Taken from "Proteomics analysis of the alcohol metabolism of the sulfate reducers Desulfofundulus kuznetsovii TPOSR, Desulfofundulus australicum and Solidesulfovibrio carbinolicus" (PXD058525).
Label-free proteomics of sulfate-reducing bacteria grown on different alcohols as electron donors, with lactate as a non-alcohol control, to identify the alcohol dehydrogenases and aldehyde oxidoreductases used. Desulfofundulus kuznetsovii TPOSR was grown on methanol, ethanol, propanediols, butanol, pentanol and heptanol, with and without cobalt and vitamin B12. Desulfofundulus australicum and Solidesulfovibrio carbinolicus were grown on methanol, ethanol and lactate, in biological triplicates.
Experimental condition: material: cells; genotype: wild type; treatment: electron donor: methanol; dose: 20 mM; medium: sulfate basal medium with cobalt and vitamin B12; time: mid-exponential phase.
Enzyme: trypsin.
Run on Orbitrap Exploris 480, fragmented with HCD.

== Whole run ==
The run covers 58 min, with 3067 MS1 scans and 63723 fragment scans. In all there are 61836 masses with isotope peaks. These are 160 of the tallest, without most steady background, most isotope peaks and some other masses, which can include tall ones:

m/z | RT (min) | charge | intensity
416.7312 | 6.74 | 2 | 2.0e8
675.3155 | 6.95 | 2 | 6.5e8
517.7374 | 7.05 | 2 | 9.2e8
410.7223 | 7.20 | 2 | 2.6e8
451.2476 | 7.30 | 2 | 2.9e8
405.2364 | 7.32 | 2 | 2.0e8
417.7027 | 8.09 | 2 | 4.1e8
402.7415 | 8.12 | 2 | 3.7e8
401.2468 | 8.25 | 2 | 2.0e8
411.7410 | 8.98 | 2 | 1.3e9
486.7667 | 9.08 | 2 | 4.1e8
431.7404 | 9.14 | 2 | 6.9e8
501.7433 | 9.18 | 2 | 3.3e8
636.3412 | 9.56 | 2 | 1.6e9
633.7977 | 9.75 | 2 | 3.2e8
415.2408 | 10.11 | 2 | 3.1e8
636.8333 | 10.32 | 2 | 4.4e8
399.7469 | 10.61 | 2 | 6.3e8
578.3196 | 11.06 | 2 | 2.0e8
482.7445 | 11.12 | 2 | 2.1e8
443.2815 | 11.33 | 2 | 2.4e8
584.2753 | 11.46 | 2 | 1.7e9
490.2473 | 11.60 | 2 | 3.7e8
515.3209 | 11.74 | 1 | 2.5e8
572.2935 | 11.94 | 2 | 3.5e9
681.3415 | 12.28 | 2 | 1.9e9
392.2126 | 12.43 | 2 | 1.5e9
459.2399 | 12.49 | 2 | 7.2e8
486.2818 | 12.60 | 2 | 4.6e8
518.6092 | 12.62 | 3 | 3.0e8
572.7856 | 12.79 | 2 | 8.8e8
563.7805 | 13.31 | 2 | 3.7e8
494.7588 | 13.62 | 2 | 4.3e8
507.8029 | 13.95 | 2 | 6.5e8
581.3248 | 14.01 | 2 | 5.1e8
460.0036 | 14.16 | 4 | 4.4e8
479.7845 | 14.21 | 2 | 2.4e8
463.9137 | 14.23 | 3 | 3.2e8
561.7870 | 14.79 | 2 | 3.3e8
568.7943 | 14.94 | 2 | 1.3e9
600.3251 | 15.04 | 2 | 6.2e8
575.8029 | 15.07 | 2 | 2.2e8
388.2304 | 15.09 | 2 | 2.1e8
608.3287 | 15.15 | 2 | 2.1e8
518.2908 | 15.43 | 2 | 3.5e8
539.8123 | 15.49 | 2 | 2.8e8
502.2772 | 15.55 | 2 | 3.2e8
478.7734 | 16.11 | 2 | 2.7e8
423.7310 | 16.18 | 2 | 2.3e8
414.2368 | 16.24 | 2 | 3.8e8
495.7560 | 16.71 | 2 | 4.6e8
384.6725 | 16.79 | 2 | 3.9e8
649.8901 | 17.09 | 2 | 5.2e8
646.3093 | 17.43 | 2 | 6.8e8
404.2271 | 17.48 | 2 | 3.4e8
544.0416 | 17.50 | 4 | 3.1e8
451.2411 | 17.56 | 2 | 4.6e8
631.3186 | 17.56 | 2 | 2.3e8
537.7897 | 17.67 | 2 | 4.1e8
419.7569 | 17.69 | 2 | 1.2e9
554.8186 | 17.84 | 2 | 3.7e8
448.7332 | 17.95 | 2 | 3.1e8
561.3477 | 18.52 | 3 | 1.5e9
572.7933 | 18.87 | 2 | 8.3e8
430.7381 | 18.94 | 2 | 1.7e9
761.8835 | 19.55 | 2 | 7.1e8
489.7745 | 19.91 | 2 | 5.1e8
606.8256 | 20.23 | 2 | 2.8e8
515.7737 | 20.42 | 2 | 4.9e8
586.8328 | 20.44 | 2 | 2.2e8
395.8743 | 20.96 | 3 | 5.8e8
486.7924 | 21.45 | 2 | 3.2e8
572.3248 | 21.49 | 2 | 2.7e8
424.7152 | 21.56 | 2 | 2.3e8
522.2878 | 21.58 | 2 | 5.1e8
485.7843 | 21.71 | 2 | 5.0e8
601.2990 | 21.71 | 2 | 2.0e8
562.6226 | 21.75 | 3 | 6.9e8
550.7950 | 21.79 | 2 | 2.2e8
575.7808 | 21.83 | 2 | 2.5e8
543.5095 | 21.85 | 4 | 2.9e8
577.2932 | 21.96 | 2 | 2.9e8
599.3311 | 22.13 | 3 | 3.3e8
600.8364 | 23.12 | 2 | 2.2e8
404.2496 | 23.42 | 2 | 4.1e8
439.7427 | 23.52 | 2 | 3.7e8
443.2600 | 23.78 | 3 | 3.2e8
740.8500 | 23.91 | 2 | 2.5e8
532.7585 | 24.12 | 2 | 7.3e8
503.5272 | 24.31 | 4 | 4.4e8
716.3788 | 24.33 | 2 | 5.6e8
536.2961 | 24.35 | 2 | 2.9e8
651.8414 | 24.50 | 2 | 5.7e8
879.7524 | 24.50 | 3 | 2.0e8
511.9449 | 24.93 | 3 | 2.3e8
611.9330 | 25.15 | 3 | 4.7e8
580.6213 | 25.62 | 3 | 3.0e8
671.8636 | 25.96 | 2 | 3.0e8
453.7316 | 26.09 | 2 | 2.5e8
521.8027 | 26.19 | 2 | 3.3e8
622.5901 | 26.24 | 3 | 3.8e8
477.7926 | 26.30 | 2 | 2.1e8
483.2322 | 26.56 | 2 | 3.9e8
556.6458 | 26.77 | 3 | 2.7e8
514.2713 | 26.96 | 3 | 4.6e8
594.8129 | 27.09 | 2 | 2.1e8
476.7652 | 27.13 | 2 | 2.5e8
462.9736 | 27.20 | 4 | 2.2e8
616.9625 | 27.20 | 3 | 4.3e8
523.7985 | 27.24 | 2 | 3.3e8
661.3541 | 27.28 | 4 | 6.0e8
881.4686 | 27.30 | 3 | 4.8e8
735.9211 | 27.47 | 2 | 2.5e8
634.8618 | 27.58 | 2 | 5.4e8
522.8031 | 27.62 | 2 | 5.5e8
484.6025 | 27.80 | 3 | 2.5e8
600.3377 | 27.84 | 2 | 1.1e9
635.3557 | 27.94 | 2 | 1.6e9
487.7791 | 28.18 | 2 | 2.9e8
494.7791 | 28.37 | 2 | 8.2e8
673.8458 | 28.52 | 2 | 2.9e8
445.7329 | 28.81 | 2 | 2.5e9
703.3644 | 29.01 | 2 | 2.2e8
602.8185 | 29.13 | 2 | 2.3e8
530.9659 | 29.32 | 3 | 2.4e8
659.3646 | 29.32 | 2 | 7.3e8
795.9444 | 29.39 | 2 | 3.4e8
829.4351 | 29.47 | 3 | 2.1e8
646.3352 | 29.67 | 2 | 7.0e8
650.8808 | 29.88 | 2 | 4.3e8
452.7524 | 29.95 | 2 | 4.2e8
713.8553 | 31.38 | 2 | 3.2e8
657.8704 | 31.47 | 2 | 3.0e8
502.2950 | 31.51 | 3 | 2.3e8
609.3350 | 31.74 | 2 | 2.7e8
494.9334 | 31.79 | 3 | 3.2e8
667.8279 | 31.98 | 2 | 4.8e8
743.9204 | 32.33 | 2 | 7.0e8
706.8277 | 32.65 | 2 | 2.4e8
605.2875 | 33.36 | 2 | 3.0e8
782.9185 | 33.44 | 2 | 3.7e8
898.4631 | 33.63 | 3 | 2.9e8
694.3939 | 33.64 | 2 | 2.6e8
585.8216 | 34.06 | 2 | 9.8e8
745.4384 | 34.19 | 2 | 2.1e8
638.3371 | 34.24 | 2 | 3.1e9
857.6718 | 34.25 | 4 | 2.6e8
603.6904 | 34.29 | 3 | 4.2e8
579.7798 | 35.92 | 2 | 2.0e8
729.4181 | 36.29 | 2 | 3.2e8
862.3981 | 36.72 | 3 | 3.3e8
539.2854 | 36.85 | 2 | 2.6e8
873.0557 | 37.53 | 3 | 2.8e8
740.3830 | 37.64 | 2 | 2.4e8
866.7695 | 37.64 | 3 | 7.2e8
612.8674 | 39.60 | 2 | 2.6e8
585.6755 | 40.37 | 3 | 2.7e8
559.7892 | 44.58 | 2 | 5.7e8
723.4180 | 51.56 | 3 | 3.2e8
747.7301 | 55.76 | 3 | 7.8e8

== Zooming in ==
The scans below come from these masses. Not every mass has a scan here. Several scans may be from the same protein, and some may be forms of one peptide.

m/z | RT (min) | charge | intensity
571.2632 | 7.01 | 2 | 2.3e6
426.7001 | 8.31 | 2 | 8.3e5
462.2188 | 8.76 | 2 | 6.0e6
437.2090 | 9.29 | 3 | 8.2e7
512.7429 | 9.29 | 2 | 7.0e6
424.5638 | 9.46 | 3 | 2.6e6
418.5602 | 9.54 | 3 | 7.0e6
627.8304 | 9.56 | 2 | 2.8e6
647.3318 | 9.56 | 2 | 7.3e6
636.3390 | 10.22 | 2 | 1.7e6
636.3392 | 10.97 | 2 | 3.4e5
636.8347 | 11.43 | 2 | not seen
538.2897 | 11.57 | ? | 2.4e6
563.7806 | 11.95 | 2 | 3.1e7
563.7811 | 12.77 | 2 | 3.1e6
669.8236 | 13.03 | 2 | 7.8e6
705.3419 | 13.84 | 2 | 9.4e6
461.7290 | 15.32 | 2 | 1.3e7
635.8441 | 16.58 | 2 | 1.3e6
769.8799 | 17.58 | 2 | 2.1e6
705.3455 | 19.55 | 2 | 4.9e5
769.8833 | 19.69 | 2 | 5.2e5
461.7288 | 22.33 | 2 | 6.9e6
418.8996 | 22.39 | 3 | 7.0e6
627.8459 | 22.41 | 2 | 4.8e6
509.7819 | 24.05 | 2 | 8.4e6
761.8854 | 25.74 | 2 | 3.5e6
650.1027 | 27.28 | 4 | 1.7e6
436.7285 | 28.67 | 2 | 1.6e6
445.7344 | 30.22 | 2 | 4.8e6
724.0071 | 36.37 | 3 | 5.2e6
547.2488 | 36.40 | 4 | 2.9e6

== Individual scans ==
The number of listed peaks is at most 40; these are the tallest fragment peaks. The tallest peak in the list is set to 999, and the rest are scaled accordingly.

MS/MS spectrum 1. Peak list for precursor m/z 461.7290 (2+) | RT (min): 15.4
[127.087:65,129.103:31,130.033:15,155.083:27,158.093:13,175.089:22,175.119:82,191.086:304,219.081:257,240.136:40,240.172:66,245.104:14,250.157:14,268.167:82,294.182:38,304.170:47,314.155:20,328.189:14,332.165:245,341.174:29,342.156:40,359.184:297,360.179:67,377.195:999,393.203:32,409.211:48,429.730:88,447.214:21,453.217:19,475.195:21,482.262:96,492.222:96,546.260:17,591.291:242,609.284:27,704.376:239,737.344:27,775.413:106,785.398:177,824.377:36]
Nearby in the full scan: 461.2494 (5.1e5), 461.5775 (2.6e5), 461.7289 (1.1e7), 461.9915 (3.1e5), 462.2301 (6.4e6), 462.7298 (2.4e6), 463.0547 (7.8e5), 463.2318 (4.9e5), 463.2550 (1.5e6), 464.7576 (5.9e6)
Fragment assignments:
175.119,y1 +R
377.195,y2 +W(ox)
492.222,y3 +D
591.291,y4 +V
704.376,y5 +I
775.413,y6 +A
219.081,b2 +M(ox)A
332.165,b3 +I
546.260,b5 +VD
158.093,y1-NH3
359.184,y2-H2O
475.195,y3-NH3
155.083,b2-CH4SO
268.167,b3-CH4SO
314.155,b3-H2O
482.262,b5-CH4SO
191.086,a2
304.170,a3
429.730,precursor-CH4SO(2+)
453.217,precursor-NH3(2+)
328.189,int. IVD
Proposed peptide: M(ox)AIVDW(ox)R (good, 90%)
Protein: L-threonine dehydrogenase (C3Y92_00550, A0A4P6HFU0, Solidesulfovibrio carbinolicus)

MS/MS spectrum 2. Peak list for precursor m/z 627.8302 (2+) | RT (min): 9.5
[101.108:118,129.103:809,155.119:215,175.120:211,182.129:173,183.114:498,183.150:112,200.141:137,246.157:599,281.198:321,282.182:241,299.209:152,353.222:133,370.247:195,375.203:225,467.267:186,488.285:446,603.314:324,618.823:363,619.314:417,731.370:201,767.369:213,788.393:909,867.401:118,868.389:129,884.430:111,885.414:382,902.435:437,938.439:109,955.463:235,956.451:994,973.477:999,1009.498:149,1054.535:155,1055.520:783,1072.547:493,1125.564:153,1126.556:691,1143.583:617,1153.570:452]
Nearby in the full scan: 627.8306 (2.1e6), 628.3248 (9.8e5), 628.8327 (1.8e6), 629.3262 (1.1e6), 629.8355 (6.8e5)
Fragment assignments:
175.120,y1 +R
246.157,y2 +A
375.203,y3 +E
488.285,y4 +I
603.314,y5 +D
731.370,y6 +Q
788.393,y7 +G
885.414,y8 +N(-nh3)
956.451,y9 +A
1055.520,y10 +V
1126.556,y11 +A
200.141,b2 +KA
299.209,b3 +V
370.247,b4 +A
467.267,b5 +N(-nh3)
767.369,b8 +GQD
1009.498,b10 +IE
867.401,y8-H2O
868.389,y8-NH3
938.439,y9-H2O
182.129,b2-H2O
183.114,b2-NH3
281.198,b3-H2O
282.182,b3-NH3
353.222,b4-NH3
101.108,a1
618.823,precursor-H2O(2+)
619.314,precursor-NH3(2+)
Proposed peptide: KAVAN(-nh3)GQDIEAR (fair, 75%)
Protein: L-threonine dehydrogenase (C3Y92_00550, A0A4P6HFU0, Solidesulfovibrio carbinolicus), if the peptide is right

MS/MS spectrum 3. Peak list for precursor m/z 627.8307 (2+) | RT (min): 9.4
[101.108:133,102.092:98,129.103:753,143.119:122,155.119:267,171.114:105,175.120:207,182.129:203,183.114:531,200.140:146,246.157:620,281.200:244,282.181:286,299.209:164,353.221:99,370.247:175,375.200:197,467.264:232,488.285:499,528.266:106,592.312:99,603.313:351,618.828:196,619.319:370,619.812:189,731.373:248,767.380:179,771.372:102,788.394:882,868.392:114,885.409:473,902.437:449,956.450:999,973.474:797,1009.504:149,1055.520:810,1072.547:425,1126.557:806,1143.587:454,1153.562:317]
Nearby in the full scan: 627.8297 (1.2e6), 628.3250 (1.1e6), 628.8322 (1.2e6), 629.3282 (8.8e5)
Fragment assignments:
175.120,y1 +R
246.157,y2 +A
375.200,y3 +E
488.285,y4 +I
603.313,y5 +D
731.373,y6 +Q
788.394,y7 +G
885.409,y8 +N(-nh3)
956.450,y9 +A
1055.520,y10 +V
528.266,y10(2+)
1126.557,y11 +A
200.140,b2 +KA
299.209,b3 +V
370.247,b4 +A
467.264,b5 +N(-nh3)
767.380,b8 +GQD
1009.504,b10 +IE
771.372,y7-NH3
868.392,y8-NH3
182.129,b2-H2O
183.114,b2-NH3
281.200,b3-H2O
282.181,b3-NH3
353.221,b4-NH3
101.108,a1
618.828,precursor-H2O(2+)
619.319,precursor-NH3(2+)
143.119,int. AV-CO
171.114,int. AV
Proposed peptide: KAVAN(-nh3)GQDIEAR (fair, 75%)
Protein: L-threonine dehydrogenase (C3Y92_00550, A0A4P6HFU0, Solidesulfovibrio carbinolicus), if the peptide is right

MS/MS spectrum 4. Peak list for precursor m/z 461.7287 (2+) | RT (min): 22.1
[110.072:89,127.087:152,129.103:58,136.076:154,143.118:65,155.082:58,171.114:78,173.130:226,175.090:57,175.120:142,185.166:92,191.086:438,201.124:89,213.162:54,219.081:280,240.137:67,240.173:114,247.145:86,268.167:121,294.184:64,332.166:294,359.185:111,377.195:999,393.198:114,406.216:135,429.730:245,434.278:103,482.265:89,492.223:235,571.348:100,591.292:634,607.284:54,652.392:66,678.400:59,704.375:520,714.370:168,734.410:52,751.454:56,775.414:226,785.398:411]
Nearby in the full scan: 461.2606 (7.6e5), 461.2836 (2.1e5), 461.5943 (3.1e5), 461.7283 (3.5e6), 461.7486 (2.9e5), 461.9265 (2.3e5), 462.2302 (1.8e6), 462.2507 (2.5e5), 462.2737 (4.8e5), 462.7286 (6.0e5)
Same precursor as scan 1, but 7 min later. Recurring here: that scan's b2, b3, y1, y2, y3, y4, y5 and y6.
Fragment assignments:
175.120,y1 +R
377.195,y2 +W(ox)
492.223,y3 +D
591.292,y4 +V
704.375,y5 +I
775.414,y6 +A
219.081,b2 +M(ox)A
332.166,b3 +I
359.185,y2-H2O
155.082,b2-CH4SO
268.167,b3-CH4SO
482.265,b5-CH4SO
191.086,a2
429.730,precursor-CH4SO(2+)
185.166,int. IV-CO
213.162,int. IV
Proposed peptide: M(ox)AIVDW(ox)R (good, 90%)
Protein: L-threonine dehydrogenase (C3Y92_00550, A0A4P6HFU0, Solidesulfovibrio carbinolicus)

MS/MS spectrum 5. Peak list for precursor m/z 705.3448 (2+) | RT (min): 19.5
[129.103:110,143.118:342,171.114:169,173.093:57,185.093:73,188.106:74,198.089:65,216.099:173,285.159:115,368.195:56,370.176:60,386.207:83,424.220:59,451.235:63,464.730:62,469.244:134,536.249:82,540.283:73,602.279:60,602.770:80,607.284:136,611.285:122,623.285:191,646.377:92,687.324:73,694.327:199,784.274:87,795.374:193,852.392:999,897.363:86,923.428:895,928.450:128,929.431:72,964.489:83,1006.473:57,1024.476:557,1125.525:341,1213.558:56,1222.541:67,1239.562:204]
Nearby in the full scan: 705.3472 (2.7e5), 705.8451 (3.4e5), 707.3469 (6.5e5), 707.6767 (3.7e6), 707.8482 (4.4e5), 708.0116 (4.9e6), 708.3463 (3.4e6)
Fragment assignments:
536.249,y4
623.285,y5 +S
694.327,y6 +A
795.374,y7 +T
852.392,y8 +G
923.428,y9 +A
1024.476,y10 +T
1125.525,y11 +T
1239.562,y12 +N
171.114,b2 +AV
285.159,b3 +N
386.207,b4 +T
1006.473,y10-H2O
1222.541,y12-NH3
611.285,y12-H2O(2+)
368.195,b4-H2O
469.244,b5-H2O
540.283,b6-H2O
143.118,a2
173.093,int. TA
198.089,int. NT-H2O
216.099,int. NT
Proposed peptide: AVNTTAGTASEMTR (firm, 99%)
Protein: L-threonine dehydrogenase (C3Y92_00550, A0A4P6HFU0, Solidesulfovibrio carbinolicus)

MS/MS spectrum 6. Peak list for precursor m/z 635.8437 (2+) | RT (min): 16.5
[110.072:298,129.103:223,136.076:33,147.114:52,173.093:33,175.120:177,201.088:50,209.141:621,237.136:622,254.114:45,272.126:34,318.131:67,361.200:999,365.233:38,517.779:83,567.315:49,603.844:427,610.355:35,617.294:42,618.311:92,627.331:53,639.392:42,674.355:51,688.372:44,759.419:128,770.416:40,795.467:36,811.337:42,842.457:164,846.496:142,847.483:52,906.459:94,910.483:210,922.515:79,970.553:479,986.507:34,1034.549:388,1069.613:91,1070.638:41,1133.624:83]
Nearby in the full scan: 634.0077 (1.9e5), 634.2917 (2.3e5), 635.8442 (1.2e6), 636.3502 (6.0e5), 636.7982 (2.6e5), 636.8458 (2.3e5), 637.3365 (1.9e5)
Fragment assignments:
175.120,y1 +R
361.200,y2 +W
688.372,y5 +IVD
759.419,y6 +A
906.459,y7 +M(ox)
1034.549,y8 +K
517.779,y8(2+)
1133.624,y9 +V
567.315,y9(2+)
237.136,b2 +HV
365.233,b3 +K
795.467,b7
910.483,b8 +D
842.457,y7-CH4SO
970.553,y8-CH4SO
209.141,a2
603.844,precursor-CH4SO(2+)
627.331,precursor-NH3(2+)
110.072,imm(H)
Proposed peptide: HVKM(ox)AIVDWR (firm, 99%)
Protein: L-threonine dehydrogenase (C3Y92_00550, A0A4P6HFU0, Solidesulfovibrio carbinolicus)

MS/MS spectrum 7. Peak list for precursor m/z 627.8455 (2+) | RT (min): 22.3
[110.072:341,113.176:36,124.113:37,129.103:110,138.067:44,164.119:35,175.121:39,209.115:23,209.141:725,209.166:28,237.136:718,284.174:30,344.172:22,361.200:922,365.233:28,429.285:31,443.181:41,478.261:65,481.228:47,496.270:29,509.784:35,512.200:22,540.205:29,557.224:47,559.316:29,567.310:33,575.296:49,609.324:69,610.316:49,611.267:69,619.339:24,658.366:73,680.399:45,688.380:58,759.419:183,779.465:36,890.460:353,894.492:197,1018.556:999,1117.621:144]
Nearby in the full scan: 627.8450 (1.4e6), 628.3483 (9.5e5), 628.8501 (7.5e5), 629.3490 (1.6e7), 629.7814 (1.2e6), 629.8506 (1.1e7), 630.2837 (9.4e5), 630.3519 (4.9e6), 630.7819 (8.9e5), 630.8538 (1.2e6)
Compared with scan 6, the neutral mass is about 16.00 Da lighter. Shared peaks include that scan's b2, b3, y1, y2, y5 and y6. Moved by the same mass, divided by the ion's charge: that scan's b7 to 779.465, b8 to 894.492, y7 to 890.460, y8 to 1018.556, y8(2+) to 509.784.
Fragment assignments:
175.121,y1 +R
361.200,y2 +W
575.296,y4 +VD
688.380,y5 +I
759.419,y6 +A
890.460,y7 +M
1018.556,y8 +K
509.784,y8(2+)
1117.621,y9 +V
559.316,y9(2+)
237.136,b2 +HV
365.233,b3 +K
496.270,b4 +M
567.310,b5 +A
680.399,b6 +I
779.465,b7 +V
894.492,b8 +D
344.172,y2-NH3
478.261,b4-H2O
209.141,a2
619.339,precursor-NH3(2+)
110.072,imm(H)
Proposed peptide: HVKMAIVDWR (firm, 99%)
Protein: L-threonine dehydrogenase (C3Y92_00550, A0A4P6HFU0, Solidesulfovibrio carbinolicus)

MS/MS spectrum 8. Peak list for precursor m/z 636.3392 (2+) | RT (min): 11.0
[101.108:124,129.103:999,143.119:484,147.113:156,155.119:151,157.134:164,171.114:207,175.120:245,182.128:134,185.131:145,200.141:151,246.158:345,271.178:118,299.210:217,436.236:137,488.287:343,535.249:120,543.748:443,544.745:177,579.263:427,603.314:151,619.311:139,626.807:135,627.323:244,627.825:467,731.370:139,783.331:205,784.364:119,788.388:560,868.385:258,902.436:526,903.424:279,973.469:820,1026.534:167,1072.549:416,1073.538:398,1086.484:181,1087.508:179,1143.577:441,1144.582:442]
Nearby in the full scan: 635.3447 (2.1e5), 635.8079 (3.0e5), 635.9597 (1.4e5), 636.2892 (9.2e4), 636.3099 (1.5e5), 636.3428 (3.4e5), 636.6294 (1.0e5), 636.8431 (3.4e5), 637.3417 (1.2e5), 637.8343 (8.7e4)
Fragment assignments:
175.120,y1 +R
246.158,y2 +A
488.287,y4 +IE
603.314,y5 +D
731.370,y6 +Q
788.388,y7 +G
902.436,y8 +N
973.469,y9 +A
1072.549,y10 +V
1143.577,y11 +A
200.141,b2 +KA
299.210,b3 +V
1026.534,b10
182.128,b2-H2O
101.108,a1
627.825,precursor-NH3(2+)
143.119,int. AV-CO
171.114,int. AV
1144.582,y11 13C
Proposed peptide: KAVANGQDIEAR (firm, 99%)
Protein: L-threonine dehydrogenase (C3Y92_00550, A0A4P6HFU0, Solidesulfovibrio carbinolicus)

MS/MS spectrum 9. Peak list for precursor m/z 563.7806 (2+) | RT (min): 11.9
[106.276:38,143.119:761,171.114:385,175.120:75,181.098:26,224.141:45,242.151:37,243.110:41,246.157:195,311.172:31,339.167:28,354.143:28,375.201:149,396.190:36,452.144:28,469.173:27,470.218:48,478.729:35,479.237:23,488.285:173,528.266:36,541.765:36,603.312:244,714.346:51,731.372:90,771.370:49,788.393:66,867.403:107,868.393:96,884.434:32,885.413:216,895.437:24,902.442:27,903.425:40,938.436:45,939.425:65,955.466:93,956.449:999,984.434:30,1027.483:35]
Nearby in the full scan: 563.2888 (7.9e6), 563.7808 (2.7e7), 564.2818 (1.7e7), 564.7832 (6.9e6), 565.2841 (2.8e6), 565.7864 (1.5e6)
Relative to scan 8, this peptide measures about 145.12 Da lighter. The peaks in common include scan 8's y1, y2, y4, y5, y6 and y7.
Fragment assignments:
175.120,y1 +R
246.157,y2 +A
375.201,y3 +E
488.285,y4 +I
603.312,y5 +D
731.372,y6 +Q
788.393,y7 +G
885.413,y8 +N(-nh3)
956.449,y9 +A
478.729,y9(2+)
528.266,y10(2+) +V
171.114,b2 +AV
242.151,b3 +A
339.167,b4 +N(-nh3)
396.190,b5 +G
714.346,y6-NH3
771.370,y7-NH3
867.403,y8-H2O
938.436,y9-H2O
939.425,y9-NH3
470.218,y9-NH3(2+)
224.141,b3-H2O
143.119,a2
311.172,a4
354.143,int. AN(-nh3)GQ
Proposed peptide: AVAN(-nh3)GQDIEAR (fair, 75%)
Protein: L-threonine dehydrogenase (C3Y92_00550, A0A4P6HFU0, Solidesulfovibrio carbinolicus), if the peptide is right

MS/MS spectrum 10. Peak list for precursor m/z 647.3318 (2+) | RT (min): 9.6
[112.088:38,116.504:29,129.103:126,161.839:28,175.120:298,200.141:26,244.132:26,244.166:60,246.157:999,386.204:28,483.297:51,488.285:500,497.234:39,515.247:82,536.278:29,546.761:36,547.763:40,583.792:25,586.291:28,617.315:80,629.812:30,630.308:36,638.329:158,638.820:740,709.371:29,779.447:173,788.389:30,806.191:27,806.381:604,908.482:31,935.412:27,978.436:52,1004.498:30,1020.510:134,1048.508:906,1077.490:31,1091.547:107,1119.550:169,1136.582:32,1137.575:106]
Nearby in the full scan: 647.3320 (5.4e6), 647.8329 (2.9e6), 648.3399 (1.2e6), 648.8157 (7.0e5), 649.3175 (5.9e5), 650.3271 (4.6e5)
Fragment assignments: none made
Proposed peptide: no confident match

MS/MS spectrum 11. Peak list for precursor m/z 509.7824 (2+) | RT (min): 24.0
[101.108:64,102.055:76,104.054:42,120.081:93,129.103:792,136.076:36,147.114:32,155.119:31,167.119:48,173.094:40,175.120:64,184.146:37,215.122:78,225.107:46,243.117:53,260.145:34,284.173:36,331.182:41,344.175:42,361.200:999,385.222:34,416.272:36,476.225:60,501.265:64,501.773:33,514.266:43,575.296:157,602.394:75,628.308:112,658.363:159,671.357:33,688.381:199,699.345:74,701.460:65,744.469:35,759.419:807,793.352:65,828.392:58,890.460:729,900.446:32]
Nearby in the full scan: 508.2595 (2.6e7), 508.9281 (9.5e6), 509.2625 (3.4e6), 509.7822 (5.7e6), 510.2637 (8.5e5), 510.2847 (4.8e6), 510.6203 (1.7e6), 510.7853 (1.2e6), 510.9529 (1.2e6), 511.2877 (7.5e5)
Relative to scan 7, this peptide measures about 236.13 Da lighter. Recurring here: that scan's y1, y2, y4, y5, y6 and y7. Shifted by that mass: that scan's b4 to 260.145 (b2 here), b5 to 331.182 (b3 here), b8 to 658.363 (b6 here).
Fragment assignments:
175.120,y1 +R
361.200,y2 +W
476.225,y3 +D
575.296,y4 +V
688.381,y5 +I
759.419,y6 +A
890.460,y7 +M
260.145,b2 +KM
331.182,b3 +A
658.363,b6 +IVD
344.175,y2-NH3
671.357,y5-NH3
243.117,b2-NH3
101.108,a1
501.265,precursor-NH3(2+)
514.266,int. IVDW
104.054,imm(M)
Proposed peptide: KMAIVDWR (firm, 99%)
Protein: L-threonine dehydrogenase (C3Y92_00550, A0A4P6HFU0, Solidesulfovibrio carbinolicus)

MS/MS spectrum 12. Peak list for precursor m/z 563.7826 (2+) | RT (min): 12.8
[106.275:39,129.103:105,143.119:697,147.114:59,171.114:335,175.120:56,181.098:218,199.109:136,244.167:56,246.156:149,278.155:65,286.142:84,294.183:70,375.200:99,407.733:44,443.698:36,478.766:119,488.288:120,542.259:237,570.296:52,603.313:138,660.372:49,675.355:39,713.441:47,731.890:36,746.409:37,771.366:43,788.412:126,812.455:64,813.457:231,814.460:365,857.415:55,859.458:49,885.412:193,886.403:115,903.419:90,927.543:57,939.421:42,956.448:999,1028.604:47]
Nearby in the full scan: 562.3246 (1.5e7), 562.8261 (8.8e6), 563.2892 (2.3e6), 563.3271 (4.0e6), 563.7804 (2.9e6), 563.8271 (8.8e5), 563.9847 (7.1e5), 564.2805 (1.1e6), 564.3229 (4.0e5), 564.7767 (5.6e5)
Against scan 8, this peptide measures about 145.11 Da lighter. The peaks in common include that scan's y1, y2, y4 and y5.
Fragment assignments:
175.120,y1 +R
246.156,y2 +A
375.200,y3 +E
488.288,y4 +I
603.313,y5 +D
771.366,y7 +GQ(-nh3)
885.412,y8 +N
956.448,y9 +A
171.114,b2 +AV
939.421,y9-NH3
143.119,a2
Proposed peptide: AVANGQ(-nh3)DIEAR (tentative, 55%) or AVAN(-nh3)GQDIEAR (speculative, 20%)
Protein: L-threonine dehydrogenase (C3Y92_00550, A0A4P6HFU0, Solidesulfovibrio carbinolicus), if the peptide is right

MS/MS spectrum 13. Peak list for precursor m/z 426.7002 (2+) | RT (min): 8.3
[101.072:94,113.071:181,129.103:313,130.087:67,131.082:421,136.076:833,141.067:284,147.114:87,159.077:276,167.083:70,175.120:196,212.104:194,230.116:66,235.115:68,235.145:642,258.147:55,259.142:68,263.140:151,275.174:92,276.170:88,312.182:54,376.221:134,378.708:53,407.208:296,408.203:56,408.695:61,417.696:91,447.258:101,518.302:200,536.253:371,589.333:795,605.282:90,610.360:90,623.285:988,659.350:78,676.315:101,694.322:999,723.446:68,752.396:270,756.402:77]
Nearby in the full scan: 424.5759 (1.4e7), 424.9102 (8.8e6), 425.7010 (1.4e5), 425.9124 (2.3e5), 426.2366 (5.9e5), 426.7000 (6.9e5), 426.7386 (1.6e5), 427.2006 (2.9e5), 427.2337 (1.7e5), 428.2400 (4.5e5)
Against scan 5, the neutral mass is about 557.29 Da lighter. Recurring here: that scan's y4, y5 and y6.
Fragment assignments:
175.120,y1 +R
276.170,y2 +T
407.208,y3 +M
536.253,y4 +E
623.285,y5 +S
694.322,y6 +A
159.077,b2 +GT
230.116,b3 +A
259.142,y2-NH3
676.315,y6-H2O
141.067,b2-H2O
212.104,b3-H2O
131.082,a2
417.696,precursor-H2O(2+)
Proposed peptide: GTASEMTR (firm, 99%)
Protein: L-threonine dehydrogenase (C3Y92_00550, A0A4P6HFU0, Solidesulfovibrio carbinolicus)

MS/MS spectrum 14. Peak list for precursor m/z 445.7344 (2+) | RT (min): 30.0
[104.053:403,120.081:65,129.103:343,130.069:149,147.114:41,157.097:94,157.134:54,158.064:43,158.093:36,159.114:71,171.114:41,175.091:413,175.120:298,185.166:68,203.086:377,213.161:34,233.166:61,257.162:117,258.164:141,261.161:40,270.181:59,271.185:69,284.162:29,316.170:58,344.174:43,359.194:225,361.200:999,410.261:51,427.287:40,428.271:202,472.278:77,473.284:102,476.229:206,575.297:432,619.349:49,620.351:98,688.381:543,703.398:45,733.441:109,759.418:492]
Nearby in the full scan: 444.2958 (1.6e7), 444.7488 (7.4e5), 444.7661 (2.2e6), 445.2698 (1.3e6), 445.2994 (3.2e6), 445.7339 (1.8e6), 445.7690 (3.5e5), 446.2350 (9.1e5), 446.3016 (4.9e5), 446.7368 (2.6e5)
Relative to scan 11, this peptide measures about 128.10 Da lighter. The peaks in common include scan 11's y1, y2, y3, y4, y5 and y6. Moved by the same mass: that scan's b3 to 203.086 (b2 here).
Fragment assignments:
175.120,y1 +R
361.200,y2 +W
476.229,y3 +D
575.297,y4 +V
688.381,y5 +I
759.418,y6 +A
203.086,b2 +MA
316.170,b3 +I
158.093,y1-NH3
344.174,y2-NH3
175.091,a2
185.166,int. IV-CO
213.161,int. IV
104.053,imm(M)
Proposed peptide: MAIVDWR (firm, 99%)
Protein: L-threonine dehydrogenase (C3Y92_00550, A0A4P6HFU0, Solidesulfovibrio carbinolicus)
Apparently also in the isolation window: GVLFLPDK [z=2] - y1 147.114, b2 157.097, b3 270.181, y3 359.194, y4 472.278, y5 619.349

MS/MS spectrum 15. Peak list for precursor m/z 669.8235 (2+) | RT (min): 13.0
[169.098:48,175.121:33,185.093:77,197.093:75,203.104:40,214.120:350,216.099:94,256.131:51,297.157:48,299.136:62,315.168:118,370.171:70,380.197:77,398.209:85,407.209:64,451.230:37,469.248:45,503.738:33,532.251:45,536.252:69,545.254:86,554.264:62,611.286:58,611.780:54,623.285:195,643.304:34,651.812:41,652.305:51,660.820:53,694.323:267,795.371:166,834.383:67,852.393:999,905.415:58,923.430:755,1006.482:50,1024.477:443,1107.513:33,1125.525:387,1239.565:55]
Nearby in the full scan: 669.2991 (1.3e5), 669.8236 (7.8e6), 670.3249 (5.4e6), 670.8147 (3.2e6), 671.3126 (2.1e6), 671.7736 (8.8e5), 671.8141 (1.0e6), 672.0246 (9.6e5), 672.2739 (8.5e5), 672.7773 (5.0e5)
Against scan 5, this peptide measures about 71.04 Da lighter. Shared peaks include scan 5's y5, y6, y7, y8, y9, y10, y11 and y12. Moved by the same mass: that scan's b3 to 214.120 (b2 here), b4 to 315.168 (b3 here).
Fragment assignments:
175.121,y1 +R
407.209,y3 +MT
536.252,y4 +E
623.285,y5 +S
694.323,y6 +A
795.371,y7 +T
852.393,y8 +G
923.430,y9 +A
1024.477,y10 +T
1125.525,y11 +T
1239.565,y12 +N
214.120,b2 +VN
315.168,b3 +T
834.383,y8-H2O
905.415,y9-H2O
503.738,y10-H2O(2+)
1107.513,y11-H2O
554.264,y11-H2O(2+)
611.286,y12-H2O(2+)
611.780,y12-NH3(2+)
197.093,b2-NH3
297.157,b3-H2O
398.209,b4-H2O
469.248,b5-H2O
660.820,precursor-H2O(2+)
185.093,int. TT-H2O
203.104,int. TT
216.099,int. NT
Proposed peptide: VNTTAGTASEMTR (firm, 99%)
Protein: L-threonine dehydrogenase (C3Y92_00550, A0A4P6HFU0, Solidesulfovibrio carbinolicus)

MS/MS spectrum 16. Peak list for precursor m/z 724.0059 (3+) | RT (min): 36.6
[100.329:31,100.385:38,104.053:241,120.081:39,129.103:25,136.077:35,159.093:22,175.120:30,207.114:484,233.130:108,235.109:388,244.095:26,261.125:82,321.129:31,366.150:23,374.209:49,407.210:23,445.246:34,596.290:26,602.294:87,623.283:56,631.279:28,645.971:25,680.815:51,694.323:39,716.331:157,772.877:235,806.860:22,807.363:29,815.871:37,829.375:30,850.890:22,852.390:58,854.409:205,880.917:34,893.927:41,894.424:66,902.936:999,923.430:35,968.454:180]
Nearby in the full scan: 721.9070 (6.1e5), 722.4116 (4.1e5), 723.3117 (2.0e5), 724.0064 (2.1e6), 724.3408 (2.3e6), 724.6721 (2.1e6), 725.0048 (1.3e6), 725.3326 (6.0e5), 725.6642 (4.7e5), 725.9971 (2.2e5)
Fragment assignments: none made
Proposed peptide: no peptide assigned

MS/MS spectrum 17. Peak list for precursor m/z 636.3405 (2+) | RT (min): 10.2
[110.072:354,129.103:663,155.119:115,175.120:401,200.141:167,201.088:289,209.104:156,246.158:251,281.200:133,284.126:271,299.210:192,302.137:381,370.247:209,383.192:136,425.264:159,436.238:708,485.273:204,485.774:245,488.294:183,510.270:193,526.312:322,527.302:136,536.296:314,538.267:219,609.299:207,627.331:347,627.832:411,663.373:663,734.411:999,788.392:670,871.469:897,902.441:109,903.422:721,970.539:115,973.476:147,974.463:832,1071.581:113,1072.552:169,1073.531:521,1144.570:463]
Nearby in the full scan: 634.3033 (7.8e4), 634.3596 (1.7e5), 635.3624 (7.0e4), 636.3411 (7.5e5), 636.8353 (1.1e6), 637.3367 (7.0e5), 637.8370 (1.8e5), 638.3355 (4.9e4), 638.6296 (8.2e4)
The same precursor as scan 8. The peaks in common include scan 8's b2, b3, y1, y2, y7, y8, y9 and y10.
Fragment assignments:
175.120,y1 +R
246.158,y2 +A
788.392,y7
902.441,y8 +N
973.476,y9 +A
1072.552,y10 +V
200.141,b2 +KA
299.210,b3 +V
370.247,b4 +A
281.200,b3-H2O
627.331,precursor-H2O(2+)
627.832,precursor-NH3(2+)
Proposed peptide: KAVANGQDIEAR (firm, 99%)
Protein: L-threonine dehydrogenase (C3Y92_00550, A0A4P6HFU0, Solidesulfovibrio carbinolicus)

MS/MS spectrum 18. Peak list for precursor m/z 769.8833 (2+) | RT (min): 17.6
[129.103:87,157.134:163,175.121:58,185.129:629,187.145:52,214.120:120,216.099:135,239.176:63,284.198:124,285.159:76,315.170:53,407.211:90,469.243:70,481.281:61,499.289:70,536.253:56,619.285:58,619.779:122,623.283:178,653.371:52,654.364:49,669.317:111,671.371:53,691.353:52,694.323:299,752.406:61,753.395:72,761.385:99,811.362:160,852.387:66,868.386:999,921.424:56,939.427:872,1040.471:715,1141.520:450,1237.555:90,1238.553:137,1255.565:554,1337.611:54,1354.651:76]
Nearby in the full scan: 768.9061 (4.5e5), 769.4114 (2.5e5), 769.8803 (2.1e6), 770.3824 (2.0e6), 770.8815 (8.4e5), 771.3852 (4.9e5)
Fragment assignments:
175.121,y1 +R
811.362,y7
868.386,y8 +G
939.427,y9 +A
1040.471,y10 +T
1141.520,y11 +T
1255.565,y12 +N
185.129,b2 +LA
284.198,b3 +V
499.289,b5 +NT
671.371,b7 +TA
1237.555,y12-H2O
619.285,y12-H2O(2+)
619.779,y12-NH3(2+)
1337.611,y13-NH3
481.281,b5-H2O
653.371,b7-H2O
157.134,a2
214.120,int. VN
216.099,int. NT
285.159,int. AVN
315.170,int. VNT
1238.553,y12-H2O 13C
Proposed peptide: LAVNTTAGTASEM(ox)TR (tentative, 50%) or IAVNTTAGTASEM(ox)TR (tentative, 50%)
Protein: L-threonine dehydrogenase (C3Y92_00550, A0A4P6HFU0, Solidesulfovibrio carbinolicus)

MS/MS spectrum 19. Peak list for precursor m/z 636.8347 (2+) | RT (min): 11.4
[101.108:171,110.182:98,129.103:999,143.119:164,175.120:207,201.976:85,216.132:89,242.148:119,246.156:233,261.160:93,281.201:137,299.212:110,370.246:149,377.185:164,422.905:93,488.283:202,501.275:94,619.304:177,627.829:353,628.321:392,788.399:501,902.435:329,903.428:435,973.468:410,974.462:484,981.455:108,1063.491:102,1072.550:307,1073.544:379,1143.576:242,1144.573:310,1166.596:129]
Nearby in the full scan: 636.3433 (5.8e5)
Relative to scan 17, this peptide measures about 0.99 Da heavier. Recurring here: scan 17's b3, b4, y1, y2 and y7. Shifted by that mass: that scan's y8 to 903.428, y9 to 974.462, y10 to 1073.544.
Fragment assignments:
175.120,y1 +R
246.156,y2 +A
488.283,y4 +IE
788.399,y7 +GQD
903.428,y8 +N(deam)
974.462,y9 +A
1073.544,y10 +V
1144.573,y11 +A
299.212,b3 +KAV
370.246,b4 +A
281.201,b3-H2O
101.108,a1
627.829,precursor-H2O(2+)
628.321,precursor-NH3(2+)
Proposed peptide: KAVAN(deam)GQDIEAR (firm, 99%)
Protein: L-threonine dehydrogenase (C3Y92_00550, A0A4P6HFU0, Solidesulfovibrio carbinolicus)

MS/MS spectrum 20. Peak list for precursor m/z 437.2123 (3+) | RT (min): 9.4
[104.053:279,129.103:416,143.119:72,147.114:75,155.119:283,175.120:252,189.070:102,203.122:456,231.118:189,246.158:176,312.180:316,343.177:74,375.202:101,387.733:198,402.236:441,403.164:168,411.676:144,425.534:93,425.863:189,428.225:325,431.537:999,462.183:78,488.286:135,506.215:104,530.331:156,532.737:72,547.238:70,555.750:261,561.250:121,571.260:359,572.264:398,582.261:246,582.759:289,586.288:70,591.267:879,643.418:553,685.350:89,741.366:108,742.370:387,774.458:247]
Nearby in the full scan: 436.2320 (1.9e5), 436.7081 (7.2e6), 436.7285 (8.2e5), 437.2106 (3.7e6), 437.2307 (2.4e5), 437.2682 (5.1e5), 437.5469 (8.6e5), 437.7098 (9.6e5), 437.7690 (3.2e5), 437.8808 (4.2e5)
Compared with scan 8, this peptide measures about 37.95 Da heavier. Recurring here: that scan's y1, y2 and y4.
Fragment assignments:
175.120,y1 +R
246.158,y2 +A
375.202,y3 +E
488.286,y4 +I
506.215,y9(2+)
555.750,y10(2+) +V
591.267,y11(2+) +A
411.676,b8(2+)
532.737,b10(2+) +IE
462.183,y8-NH3(2+)
547.238,y10-NH3(2+)
582.261,y11-H2O(2+)
582.759,y11-NH3(2+)
403.164,b8-NH3(2+)
431.537,precursor-NH3(3+)
Proposed peptide: KAVANGQDIEAR plus a calcium ion in place of two protons (+37.947 Da), site not determined (good, 90%)
Protein: L-threonine dehydrogenase (C3Y92_00550, A0A4P6HFU0, Solidesulfovibrio carbinolicus)

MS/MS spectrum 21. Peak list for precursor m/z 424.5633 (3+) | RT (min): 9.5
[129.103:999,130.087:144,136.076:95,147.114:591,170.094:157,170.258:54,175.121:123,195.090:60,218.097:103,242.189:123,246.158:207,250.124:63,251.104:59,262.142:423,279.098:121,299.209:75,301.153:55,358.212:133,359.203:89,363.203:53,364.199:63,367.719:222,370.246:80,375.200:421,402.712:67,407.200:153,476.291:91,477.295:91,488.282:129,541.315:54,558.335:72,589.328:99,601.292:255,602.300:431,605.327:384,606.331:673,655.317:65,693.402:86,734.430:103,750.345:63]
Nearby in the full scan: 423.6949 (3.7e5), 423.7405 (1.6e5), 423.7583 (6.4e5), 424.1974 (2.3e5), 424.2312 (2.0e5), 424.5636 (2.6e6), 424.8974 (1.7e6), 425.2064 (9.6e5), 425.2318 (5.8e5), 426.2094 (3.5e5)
Same neutral mass as scan 17, in a different charge state. Recurring here: that scan's b3, b4, y1 and y2.
Fragment assignments:
175.121,y1 +R
246.158,y2 +A
375.200,y3 +E
488.282,y4 +I
299.209,b3 +KAV
370.246,b4 +A
541.315,b6 +NG
Proposed peptide: KAVANGQDIEAR (good, 90%)
Protein: L-threonine dehydrogenase (C3Y92_00550, A0A4P6HFU0, Solidesulfovibrio carbinolicus)

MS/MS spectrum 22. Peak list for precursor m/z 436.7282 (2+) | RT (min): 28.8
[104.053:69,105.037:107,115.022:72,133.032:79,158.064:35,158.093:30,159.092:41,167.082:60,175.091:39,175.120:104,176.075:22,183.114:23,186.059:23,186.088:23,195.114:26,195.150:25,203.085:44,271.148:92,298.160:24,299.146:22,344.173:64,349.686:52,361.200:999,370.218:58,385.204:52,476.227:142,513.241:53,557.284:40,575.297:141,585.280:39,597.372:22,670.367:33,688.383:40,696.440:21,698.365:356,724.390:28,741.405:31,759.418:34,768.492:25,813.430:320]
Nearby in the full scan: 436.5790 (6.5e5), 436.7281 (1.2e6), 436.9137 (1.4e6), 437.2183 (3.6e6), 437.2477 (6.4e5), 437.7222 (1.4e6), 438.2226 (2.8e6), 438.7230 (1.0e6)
Fragment assignments: none made
Proposed peptide: unidentified

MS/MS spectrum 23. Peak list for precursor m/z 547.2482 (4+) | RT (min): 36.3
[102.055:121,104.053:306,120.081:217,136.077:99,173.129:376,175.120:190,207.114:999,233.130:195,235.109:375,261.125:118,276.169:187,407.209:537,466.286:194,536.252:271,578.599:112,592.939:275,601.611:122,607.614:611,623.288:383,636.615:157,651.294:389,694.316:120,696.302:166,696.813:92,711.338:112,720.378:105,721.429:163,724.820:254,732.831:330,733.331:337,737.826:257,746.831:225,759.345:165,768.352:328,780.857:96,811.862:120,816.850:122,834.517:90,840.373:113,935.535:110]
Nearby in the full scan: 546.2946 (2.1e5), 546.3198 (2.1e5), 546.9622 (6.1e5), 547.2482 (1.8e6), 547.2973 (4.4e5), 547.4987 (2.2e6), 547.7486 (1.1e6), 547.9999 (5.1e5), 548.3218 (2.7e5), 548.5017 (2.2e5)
Fragment assignments: none made
Proposed peptide: not identified

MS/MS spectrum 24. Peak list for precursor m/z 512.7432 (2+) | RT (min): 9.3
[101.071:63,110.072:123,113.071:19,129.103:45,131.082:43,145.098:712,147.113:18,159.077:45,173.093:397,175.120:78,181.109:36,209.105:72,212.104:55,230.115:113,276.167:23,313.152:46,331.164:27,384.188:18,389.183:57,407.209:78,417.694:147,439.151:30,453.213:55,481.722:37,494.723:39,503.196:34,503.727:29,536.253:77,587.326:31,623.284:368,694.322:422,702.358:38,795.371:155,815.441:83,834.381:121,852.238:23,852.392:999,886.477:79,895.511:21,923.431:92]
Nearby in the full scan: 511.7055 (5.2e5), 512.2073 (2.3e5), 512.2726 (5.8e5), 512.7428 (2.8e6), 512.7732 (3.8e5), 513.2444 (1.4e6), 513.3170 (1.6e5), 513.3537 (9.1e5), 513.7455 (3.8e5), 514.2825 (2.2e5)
Relative to scan 13, this peptide measures about 172.09 Da heavier. Recurring here: that scan's y1, y2, y3, y4, y5 and y6. Shifted by that mass: scan 13's b2 to 331.164 (b4 here).
Fragment assignments:
175.120,y1 +R
276.167,y2 +T
407.209,y3 +M
536.253,y4 +E
623.284,y5 +S
694.322,y6 +A
795.371,y7 +T
852.392,y8 +G
923.431,y9 +A
173.093,b2 +TA
230.115,b3 +G
331.164,b4 +T
389.183,y7-H2O(2+)
834.381,y8-H2O
417.694,y8-H2O(2+)
453.213,y9-H2O(2+)
212.104,b3-H2O
313.152,b4-H2O
384.188,b5-H2O
145.098,a2
131.082,int. GT-CO
159.077,int. GT
Proposed peptide: TAGTASEMTR (firm, 99%)
Protein: L-threonine dehydrogenase (C3Y92_00550, A0A4P6HFU0, Solidesulfovibrio carbinolicus)

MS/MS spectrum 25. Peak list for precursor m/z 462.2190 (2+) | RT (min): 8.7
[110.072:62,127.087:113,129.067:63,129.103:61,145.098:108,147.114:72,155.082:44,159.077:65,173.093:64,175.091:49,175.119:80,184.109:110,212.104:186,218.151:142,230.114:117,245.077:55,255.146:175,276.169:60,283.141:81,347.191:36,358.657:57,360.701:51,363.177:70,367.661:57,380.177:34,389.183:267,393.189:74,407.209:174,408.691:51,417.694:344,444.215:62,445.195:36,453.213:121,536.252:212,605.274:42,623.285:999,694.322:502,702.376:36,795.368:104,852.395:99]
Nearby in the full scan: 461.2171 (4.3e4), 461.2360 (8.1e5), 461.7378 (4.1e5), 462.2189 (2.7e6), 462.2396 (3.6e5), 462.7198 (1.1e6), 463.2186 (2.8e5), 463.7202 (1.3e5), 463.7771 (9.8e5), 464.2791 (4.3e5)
Against scan 13, the neutral mass is about 71.04 Da heavier. Recurring here: scan 13's y1, y2, y3, y4, y5 and y6. Shifted by that mass: that scan's b2 to 230.114 (b3 here).
Fragment assignments:
175.119,y1 +R
276.169,y2 +T
407.209,y3 +M
536.252,y4 +E
623.285,y5 +S
694.322,y6 +A
795.368,y7 +T
852.395,y8 +G
129.067,b2 +AG
230.114,b3 +T
605.274,y5-H2O
389.183,y7-H2O(2+)
417.694,y8-H2O(2+)
212.104,b3-H2O
283.141,b4-H2O
453.213,precursor-H2O(2+)
145.098,int. TA-CO
155.082,int. TA-H2O
159.077,int. GT
173.093,int. TA
Proposed peptide: AGTASEMTR (firm, 99%)
Protein: L-threonine dehydrogenase (C3Y92_00550, A0A4P6HFU0, Solidesulfovibrio carbinolicus)

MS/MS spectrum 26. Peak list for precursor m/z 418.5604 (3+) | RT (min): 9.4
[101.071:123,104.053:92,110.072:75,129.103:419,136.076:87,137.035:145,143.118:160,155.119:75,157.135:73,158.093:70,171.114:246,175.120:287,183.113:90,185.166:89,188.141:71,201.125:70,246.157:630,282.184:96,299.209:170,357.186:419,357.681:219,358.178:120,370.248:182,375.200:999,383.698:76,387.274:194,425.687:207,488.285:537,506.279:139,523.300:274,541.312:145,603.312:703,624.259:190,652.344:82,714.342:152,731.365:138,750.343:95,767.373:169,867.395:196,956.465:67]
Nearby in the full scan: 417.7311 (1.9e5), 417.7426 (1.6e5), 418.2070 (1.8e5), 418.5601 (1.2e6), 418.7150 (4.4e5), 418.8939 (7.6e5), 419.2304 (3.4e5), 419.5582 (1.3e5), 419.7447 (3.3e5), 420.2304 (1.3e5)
Fragment assignments: none made
Proposed peptide: none found

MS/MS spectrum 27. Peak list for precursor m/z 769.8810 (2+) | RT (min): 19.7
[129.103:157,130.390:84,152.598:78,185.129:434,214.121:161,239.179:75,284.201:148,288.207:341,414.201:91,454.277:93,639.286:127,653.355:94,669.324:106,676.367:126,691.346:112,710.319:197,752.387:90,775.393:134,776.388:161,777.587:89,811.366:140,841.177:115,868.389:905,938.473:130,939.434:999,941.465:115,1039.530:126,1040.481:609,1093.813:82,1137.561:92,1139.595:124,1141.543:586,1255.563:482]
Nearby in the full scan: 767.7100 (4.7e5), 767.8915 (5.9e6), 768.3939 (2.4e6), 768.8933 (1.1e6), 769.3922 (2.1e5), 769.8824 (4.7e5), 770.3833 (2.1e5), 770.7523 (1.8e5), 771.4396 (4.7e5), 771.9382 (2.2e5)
Fragment assignments:
639.286,y5
710.319,y6 +A
811.366,y7 +T
868.389,y8 +G
939.434,y9 +A
1040.481,y10 +T
1141.543,y11 +T
1255.563,y12 +N
185.129,b2 +LA
284.201,b3 +V
653.355,b7-H2O
214.121,int. VN
Proposed peptide: LAVNTTAGTASEM(ox)TR (tentative, 50%) or IAVNTTAGTASEM(ox)TR (tentative, 50%)
Protein: L-threonine dehydrogenase (C3Y92_00550, A0A4P6HFU0, Solidesulfovibrio carbinolicus)

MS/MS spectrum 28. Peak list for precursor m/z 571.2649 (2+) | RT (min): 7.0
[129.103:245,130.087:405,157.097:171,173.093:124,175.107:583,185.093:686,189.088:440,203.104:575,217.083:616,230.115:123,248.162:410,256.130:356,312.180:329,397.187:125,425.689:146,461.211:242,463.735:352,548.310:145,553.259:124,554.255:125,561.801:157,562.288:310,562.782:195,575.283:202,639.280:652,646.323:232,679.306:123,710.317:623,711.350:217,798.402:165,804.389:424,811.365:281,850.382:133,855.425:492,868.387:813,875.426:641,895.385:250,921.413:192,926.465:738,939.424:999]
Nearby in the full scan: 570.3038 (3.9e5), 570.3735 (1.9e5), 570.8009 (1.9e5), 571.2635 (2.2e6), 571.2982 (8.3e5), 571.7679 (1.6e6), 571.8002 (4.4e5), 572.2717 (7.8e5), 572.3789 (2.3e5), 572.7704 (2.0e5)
Fragment assignments:
639.280,y5
710.317,y6 +A
811.365,y7 +T
868.387,y8 +G
939.424,y9 +A
203.104,b2 +TT
575.283,y5-CH4SO
646.323,y6-CH4SO
804.389,y8-CH4SO
850.382,y8-H2O
425.689,y8-H2O(2+)
875.426,y9-CH4SO
921.413,y9-H2O
461.211,y9-H2O(2+)
185.093,b2-H2O
256.130,b3-H2O
175.107,a2
173.093,int. TA
189.088,int. SE-CO
217.083,int. SE
230.115,int. TAG
Proposed peptide: TTAGTASEM(ox)TR (firm, 99%)
Protein: L-threonine dehydrogenase (C3Y92_00550, A0A4P6HFU0, Solidesulfovibrio carbinolicus)

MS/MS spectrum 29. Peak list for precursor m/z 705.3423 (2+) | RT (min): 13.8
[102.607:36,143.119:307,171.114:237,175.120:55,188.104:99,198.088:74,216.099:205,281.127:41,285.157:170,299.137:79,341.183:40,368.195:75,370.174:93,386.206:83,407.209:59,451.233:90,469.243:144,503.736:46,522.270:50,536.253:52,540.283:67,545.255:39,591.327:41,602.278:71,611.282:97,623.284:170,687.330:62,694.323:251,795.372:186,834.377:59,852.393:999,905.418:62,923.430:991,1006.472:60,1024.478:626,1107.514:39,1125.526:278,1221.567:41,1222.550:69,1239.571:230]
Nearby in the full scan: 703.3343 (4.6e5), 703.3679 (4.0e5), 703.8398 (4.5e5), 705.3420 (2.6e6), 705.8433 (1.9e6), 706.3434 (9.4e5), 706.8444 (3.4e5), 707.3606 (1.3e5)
Same precursor as scan 5, but 6 min earlier. The peaks in common include that scan's y5, y6, y7, y8, y9, y10, y11 and y12.
Fragment assignments:
175.120,y1 +R
407.209,y3 +MT
536.253,y4 +E
623.284,y5 +S
694.323,y6 +A
795.372,y7 +T
852.393,y8 +G
923.430,y9 +A
1024.478,y10 +T
1125.526,y11 +T
1239.571,y12 +N
171.114,b2 +AV
285.157,b3 +N
386.206,b4 +T
834.377,y8-H2O
905.418,y9-H2O
1006.472,y10-H2O
503.736,y10-H2O(2+)
1107.514,y11-H2O
1221.567,y12-H2O
1222.550,y12-NH3
611.282,y12-H2O(2+)
368.195,b4-H2O
469.243,b5-H2O
540.283,b6-H2O
143.119,a2
188.104,int. NT-CO
198.088,int. NT-H2O
216.099,int. NT
Proposed peptide: AVNTTAGTASEMTR (firm, 99%)
Protein: L-threonine dehydrogenase (C3Y92_00550, A0A4P6HFU0, Solidesulfovibrio carbinolicus)

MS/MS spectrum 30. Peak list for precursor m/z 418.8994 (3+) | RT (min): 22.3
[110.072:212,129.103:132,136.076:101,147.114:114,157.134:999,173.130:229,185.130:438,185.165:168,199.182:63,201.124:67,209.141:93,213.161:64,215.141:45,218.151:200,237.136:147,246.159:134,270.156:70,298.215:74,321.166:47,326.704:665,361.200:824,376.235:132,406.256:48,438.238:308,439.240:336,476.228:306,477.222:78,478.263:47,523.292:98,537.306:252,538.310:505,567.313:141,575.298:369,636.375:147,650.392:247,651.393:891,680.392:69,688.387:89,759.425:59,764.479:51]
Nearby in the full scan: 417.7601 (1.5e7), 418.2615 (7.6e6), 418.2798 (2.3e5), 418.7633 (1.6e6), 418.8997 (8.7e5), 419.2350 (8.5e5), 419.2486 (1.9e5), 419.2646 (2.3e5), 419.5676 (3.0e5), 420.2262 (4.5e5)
The same neutral mass as scan 7, in a different charge state and at about the same time. Recurring here: scan 7's b2, b5, b6, y2, y4, y5 and y6.
Fragment assignments:
361.200,y2 +WR
476.228,y3 +D
575.298,y4 +V
688.387,y5 +I
759.425,y6 +A
237.136,b2 +HV
567.313,b5 +KMA
680.392,b6 +I
478.263,b4-H2O
439.240,b8-NH3(2+)
209.141,a2
110.072,imm(H)
Proposed peptide: HVKMAIVDWR (firm, 99%)
Protein: L-threonine dehydrogenase (C3Y92_00550, A0A4P6HFU0, Solidesulfovibrio carbinolicus)
Apparently also in the isolation window: ALLVGYAK [z=2] - y1 147.114, b2 185.130, y2 218.151, b3 298.215, y4 438.238, y5 537.306, y6 650.392

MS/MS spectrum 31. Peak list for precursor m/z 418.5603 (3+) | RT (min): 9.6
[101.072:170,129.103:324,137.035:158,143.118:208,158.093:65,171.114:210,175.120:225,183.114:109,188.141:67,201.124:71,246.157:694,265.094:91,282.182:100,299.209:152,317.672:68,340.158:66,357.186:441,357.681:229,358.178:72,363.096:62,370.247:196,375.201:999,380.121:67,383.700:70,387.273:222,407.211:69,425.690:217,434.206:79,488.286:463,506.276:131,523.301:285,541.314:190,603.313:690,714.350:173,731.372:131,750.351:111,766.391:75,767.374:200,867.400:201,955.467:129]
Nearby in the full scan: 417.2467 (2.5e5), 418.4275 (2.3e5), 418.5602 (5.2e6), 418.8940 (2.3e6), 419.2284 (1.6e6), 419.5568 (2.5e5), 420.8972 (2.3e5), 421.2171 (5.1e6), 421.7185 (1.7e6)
Fragment assignments: none made
Proposed peptide: unidentified

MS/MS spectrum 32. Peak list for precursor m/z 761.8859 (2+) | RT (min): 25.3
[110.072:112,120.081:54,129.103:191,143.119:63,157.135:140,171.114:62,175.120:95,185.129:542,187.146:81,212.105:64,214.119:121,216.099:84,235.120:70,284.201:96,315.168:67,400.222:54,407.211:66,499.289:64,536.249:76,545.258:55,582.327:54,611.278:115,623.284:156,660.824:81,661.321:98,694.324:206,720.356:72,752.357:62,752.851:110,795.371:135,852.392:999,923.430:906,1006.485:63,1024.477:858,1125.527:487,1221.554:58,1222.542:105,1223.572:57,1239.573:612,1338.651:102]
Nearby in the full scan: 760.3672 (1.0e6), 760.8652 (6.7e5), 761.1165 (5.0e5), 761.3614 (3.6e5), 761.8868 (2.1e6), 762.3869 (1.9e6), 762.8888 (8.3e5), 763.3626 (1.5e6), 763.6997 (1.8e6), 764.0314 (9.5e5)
Fragment assignments:
175.120,y1 +R
407.211,y3 +MT
536.249,y4 +E
623.284,y5 +S
694.324,y6 +A
795.371,y7 +T
852.392,y8 +G
923.430,y9 +A
1024.477,y10 +T
1125.527,y11 +T
1239.573,y12 +N
1338.651,y13 +V
185.129,b2 +LA
284.201,b3 +V
499.289,b5 +NT
1221.554,y12-H2O
1222.542,y12-NH3
611.278,y12-H2O(2+)
660.824,y13-H2O(2+)
582.327,b6-H2O
157.135,a2
143.119,int. AV-CO
171.114,int. AV
214.119,int. VN
216.099,int. NT
315.168,int. VNT
661.321,y13-H2O(2+) 13C
Proposed peptide: LAVNTTAGTASEMTR (tentative, 50%) or IAVNTTAGTASEMTR (tentative, 50%)
Protein: L-threonine dehydrogenase (C3Y92_00550, A0A4P6HFU0, Solidesulfovibrio carbinolicus)

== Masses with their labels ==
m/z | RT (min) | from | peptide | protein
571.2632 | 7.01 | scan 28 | TTAGTASEM(ox)TR | L-threonine dehydrogenase (A0A4P6HFU0)
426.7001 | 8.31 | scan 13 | GTASEMTR | L-threonine dehydrogenase (A0A4P6HFU0)
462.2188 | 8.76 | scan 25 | AGTASEMTR | L-threonine dehydrogenase (A0A4P6HFU0)
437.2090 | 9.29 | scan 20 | KAVANGQDIEAR plus a calcium ion in place of two protons (+37.947 Da), site not determined | L-threonine dehydrogenase (A0A4P6HFU0)
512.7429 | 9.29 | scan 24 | TAGTASEMTR | L-threonine dehydrogenase (A0A4P6HFU0)
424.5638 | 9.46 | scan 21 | KAVANGQDIEAR | L-threonine dehydrogenase (A0A4P6HFU0)
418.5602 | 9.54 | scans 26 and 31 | unknown | -
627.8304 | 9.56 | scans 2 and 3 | KAVAN(-nh3)GQDIEAR (uncertain) | L-threonine dehydrogenase (A0A4P6HFU0), if the peptide is right
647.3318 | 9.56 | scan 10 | unknown | -
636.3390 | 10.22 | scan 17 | KAVANGQDIEAR | L-threonine dehydrogenase (A0A4P6HFU0)
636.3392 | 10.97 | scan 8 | KAVANGQDIEAR | L-threonine dehydrogenase (A0A4P6HFU0)
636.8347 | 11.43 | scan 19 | KAVAN(deam)GQDIEAR | L-threonine dehydrogenase (A0A4P6HFU0)
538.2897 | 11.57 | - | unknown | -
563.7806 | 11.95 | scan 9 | AVAN(-nh3)GQDIEAR (uncertain) | L-threonine dehydrogenase (A0A4P6HFU0), if the peptide is right
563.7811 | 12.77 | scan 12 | AVANGQ(-nh3)DIEAR (uncertain) | L-threonine dehydrogenase (A0A4P6HFU0), if the peptide is right
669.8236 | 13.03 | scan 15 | VNTTAGTASEMTR | L-threonine dehydrogenase (A0A4P6HFU0)
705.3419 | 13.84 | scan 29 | AVNTTAGTASEMTR | L-threonine dehydrogenase (A0A4P6HFU0)
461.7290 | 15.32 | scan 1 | M(ox)AIVDW(ox)R | L-threonine dehydrogenase (A0A4P6HFU0)
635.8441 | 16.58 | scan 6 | HVKM(ox)AIVDWR | L-threonine dehydrogenase (A0A4P6HFU0)
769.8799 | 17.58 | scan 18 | LAVNTTAGTASEM(ox)TR (I or L uncertain) | L-threonine dehydrogenase (A0A4P6HFU0)
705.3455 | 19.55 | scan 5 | AVNTTAGTASEMTR | L-threonine dehydrogenase (A0A4P6HFU0)
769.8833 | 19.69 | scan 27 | LAVNTTAGTASEM(ox)TR (I or L uncertain) | L-threonine dehydrogenase (A0A4P6HFU0)
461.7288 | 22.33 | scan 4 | M(ox)AIVDW(ox)R | L-threonine dehydrogenase (A0A4P6HFU0)
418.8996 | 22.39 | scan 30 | HVKMAIVDWR | L-threonine dehydrogenase (A0A4P6HFU0)
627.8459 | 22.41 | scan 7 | HVKMAIVDWR | L-threonine dehydrogenase (A0A4P6HFU0)
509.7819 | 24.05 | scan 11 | KMAIVDWR | L-threonine dehydrogenase (A0A4P6HFU0)
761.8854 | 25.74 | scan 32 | LAVNTTAGTASEMTR (I or L uncertain) | L-threonine dehydrogenase (A0A4P6HFU0)
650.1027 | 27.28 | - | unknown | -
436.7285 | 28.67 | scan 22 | unknown | -
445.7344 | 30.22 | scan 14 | MAIVDWR | L-threonine dehydrogenase (A0A4P6HFU0)
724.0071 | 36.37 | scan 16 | unknown | -
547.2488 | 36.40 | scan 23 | unknown | -

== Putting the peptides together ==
- Scans 1, 4, 5, 6, 7, 8, 11, 13, 14, 15, 17, 18, 19, 20, 21, 24, 25, 27, 28, 29, 30 and 32: 11 peptides of L-threonine dehydrogenase (C3Y92_00550, A0A4P6HFU0, Solidesulfovibrio carbinolicus). These scans cover residues 138-152, 162-171 and 233-244 of its 393 residues. Scans 2, 3, 9 and 12 may belong here too.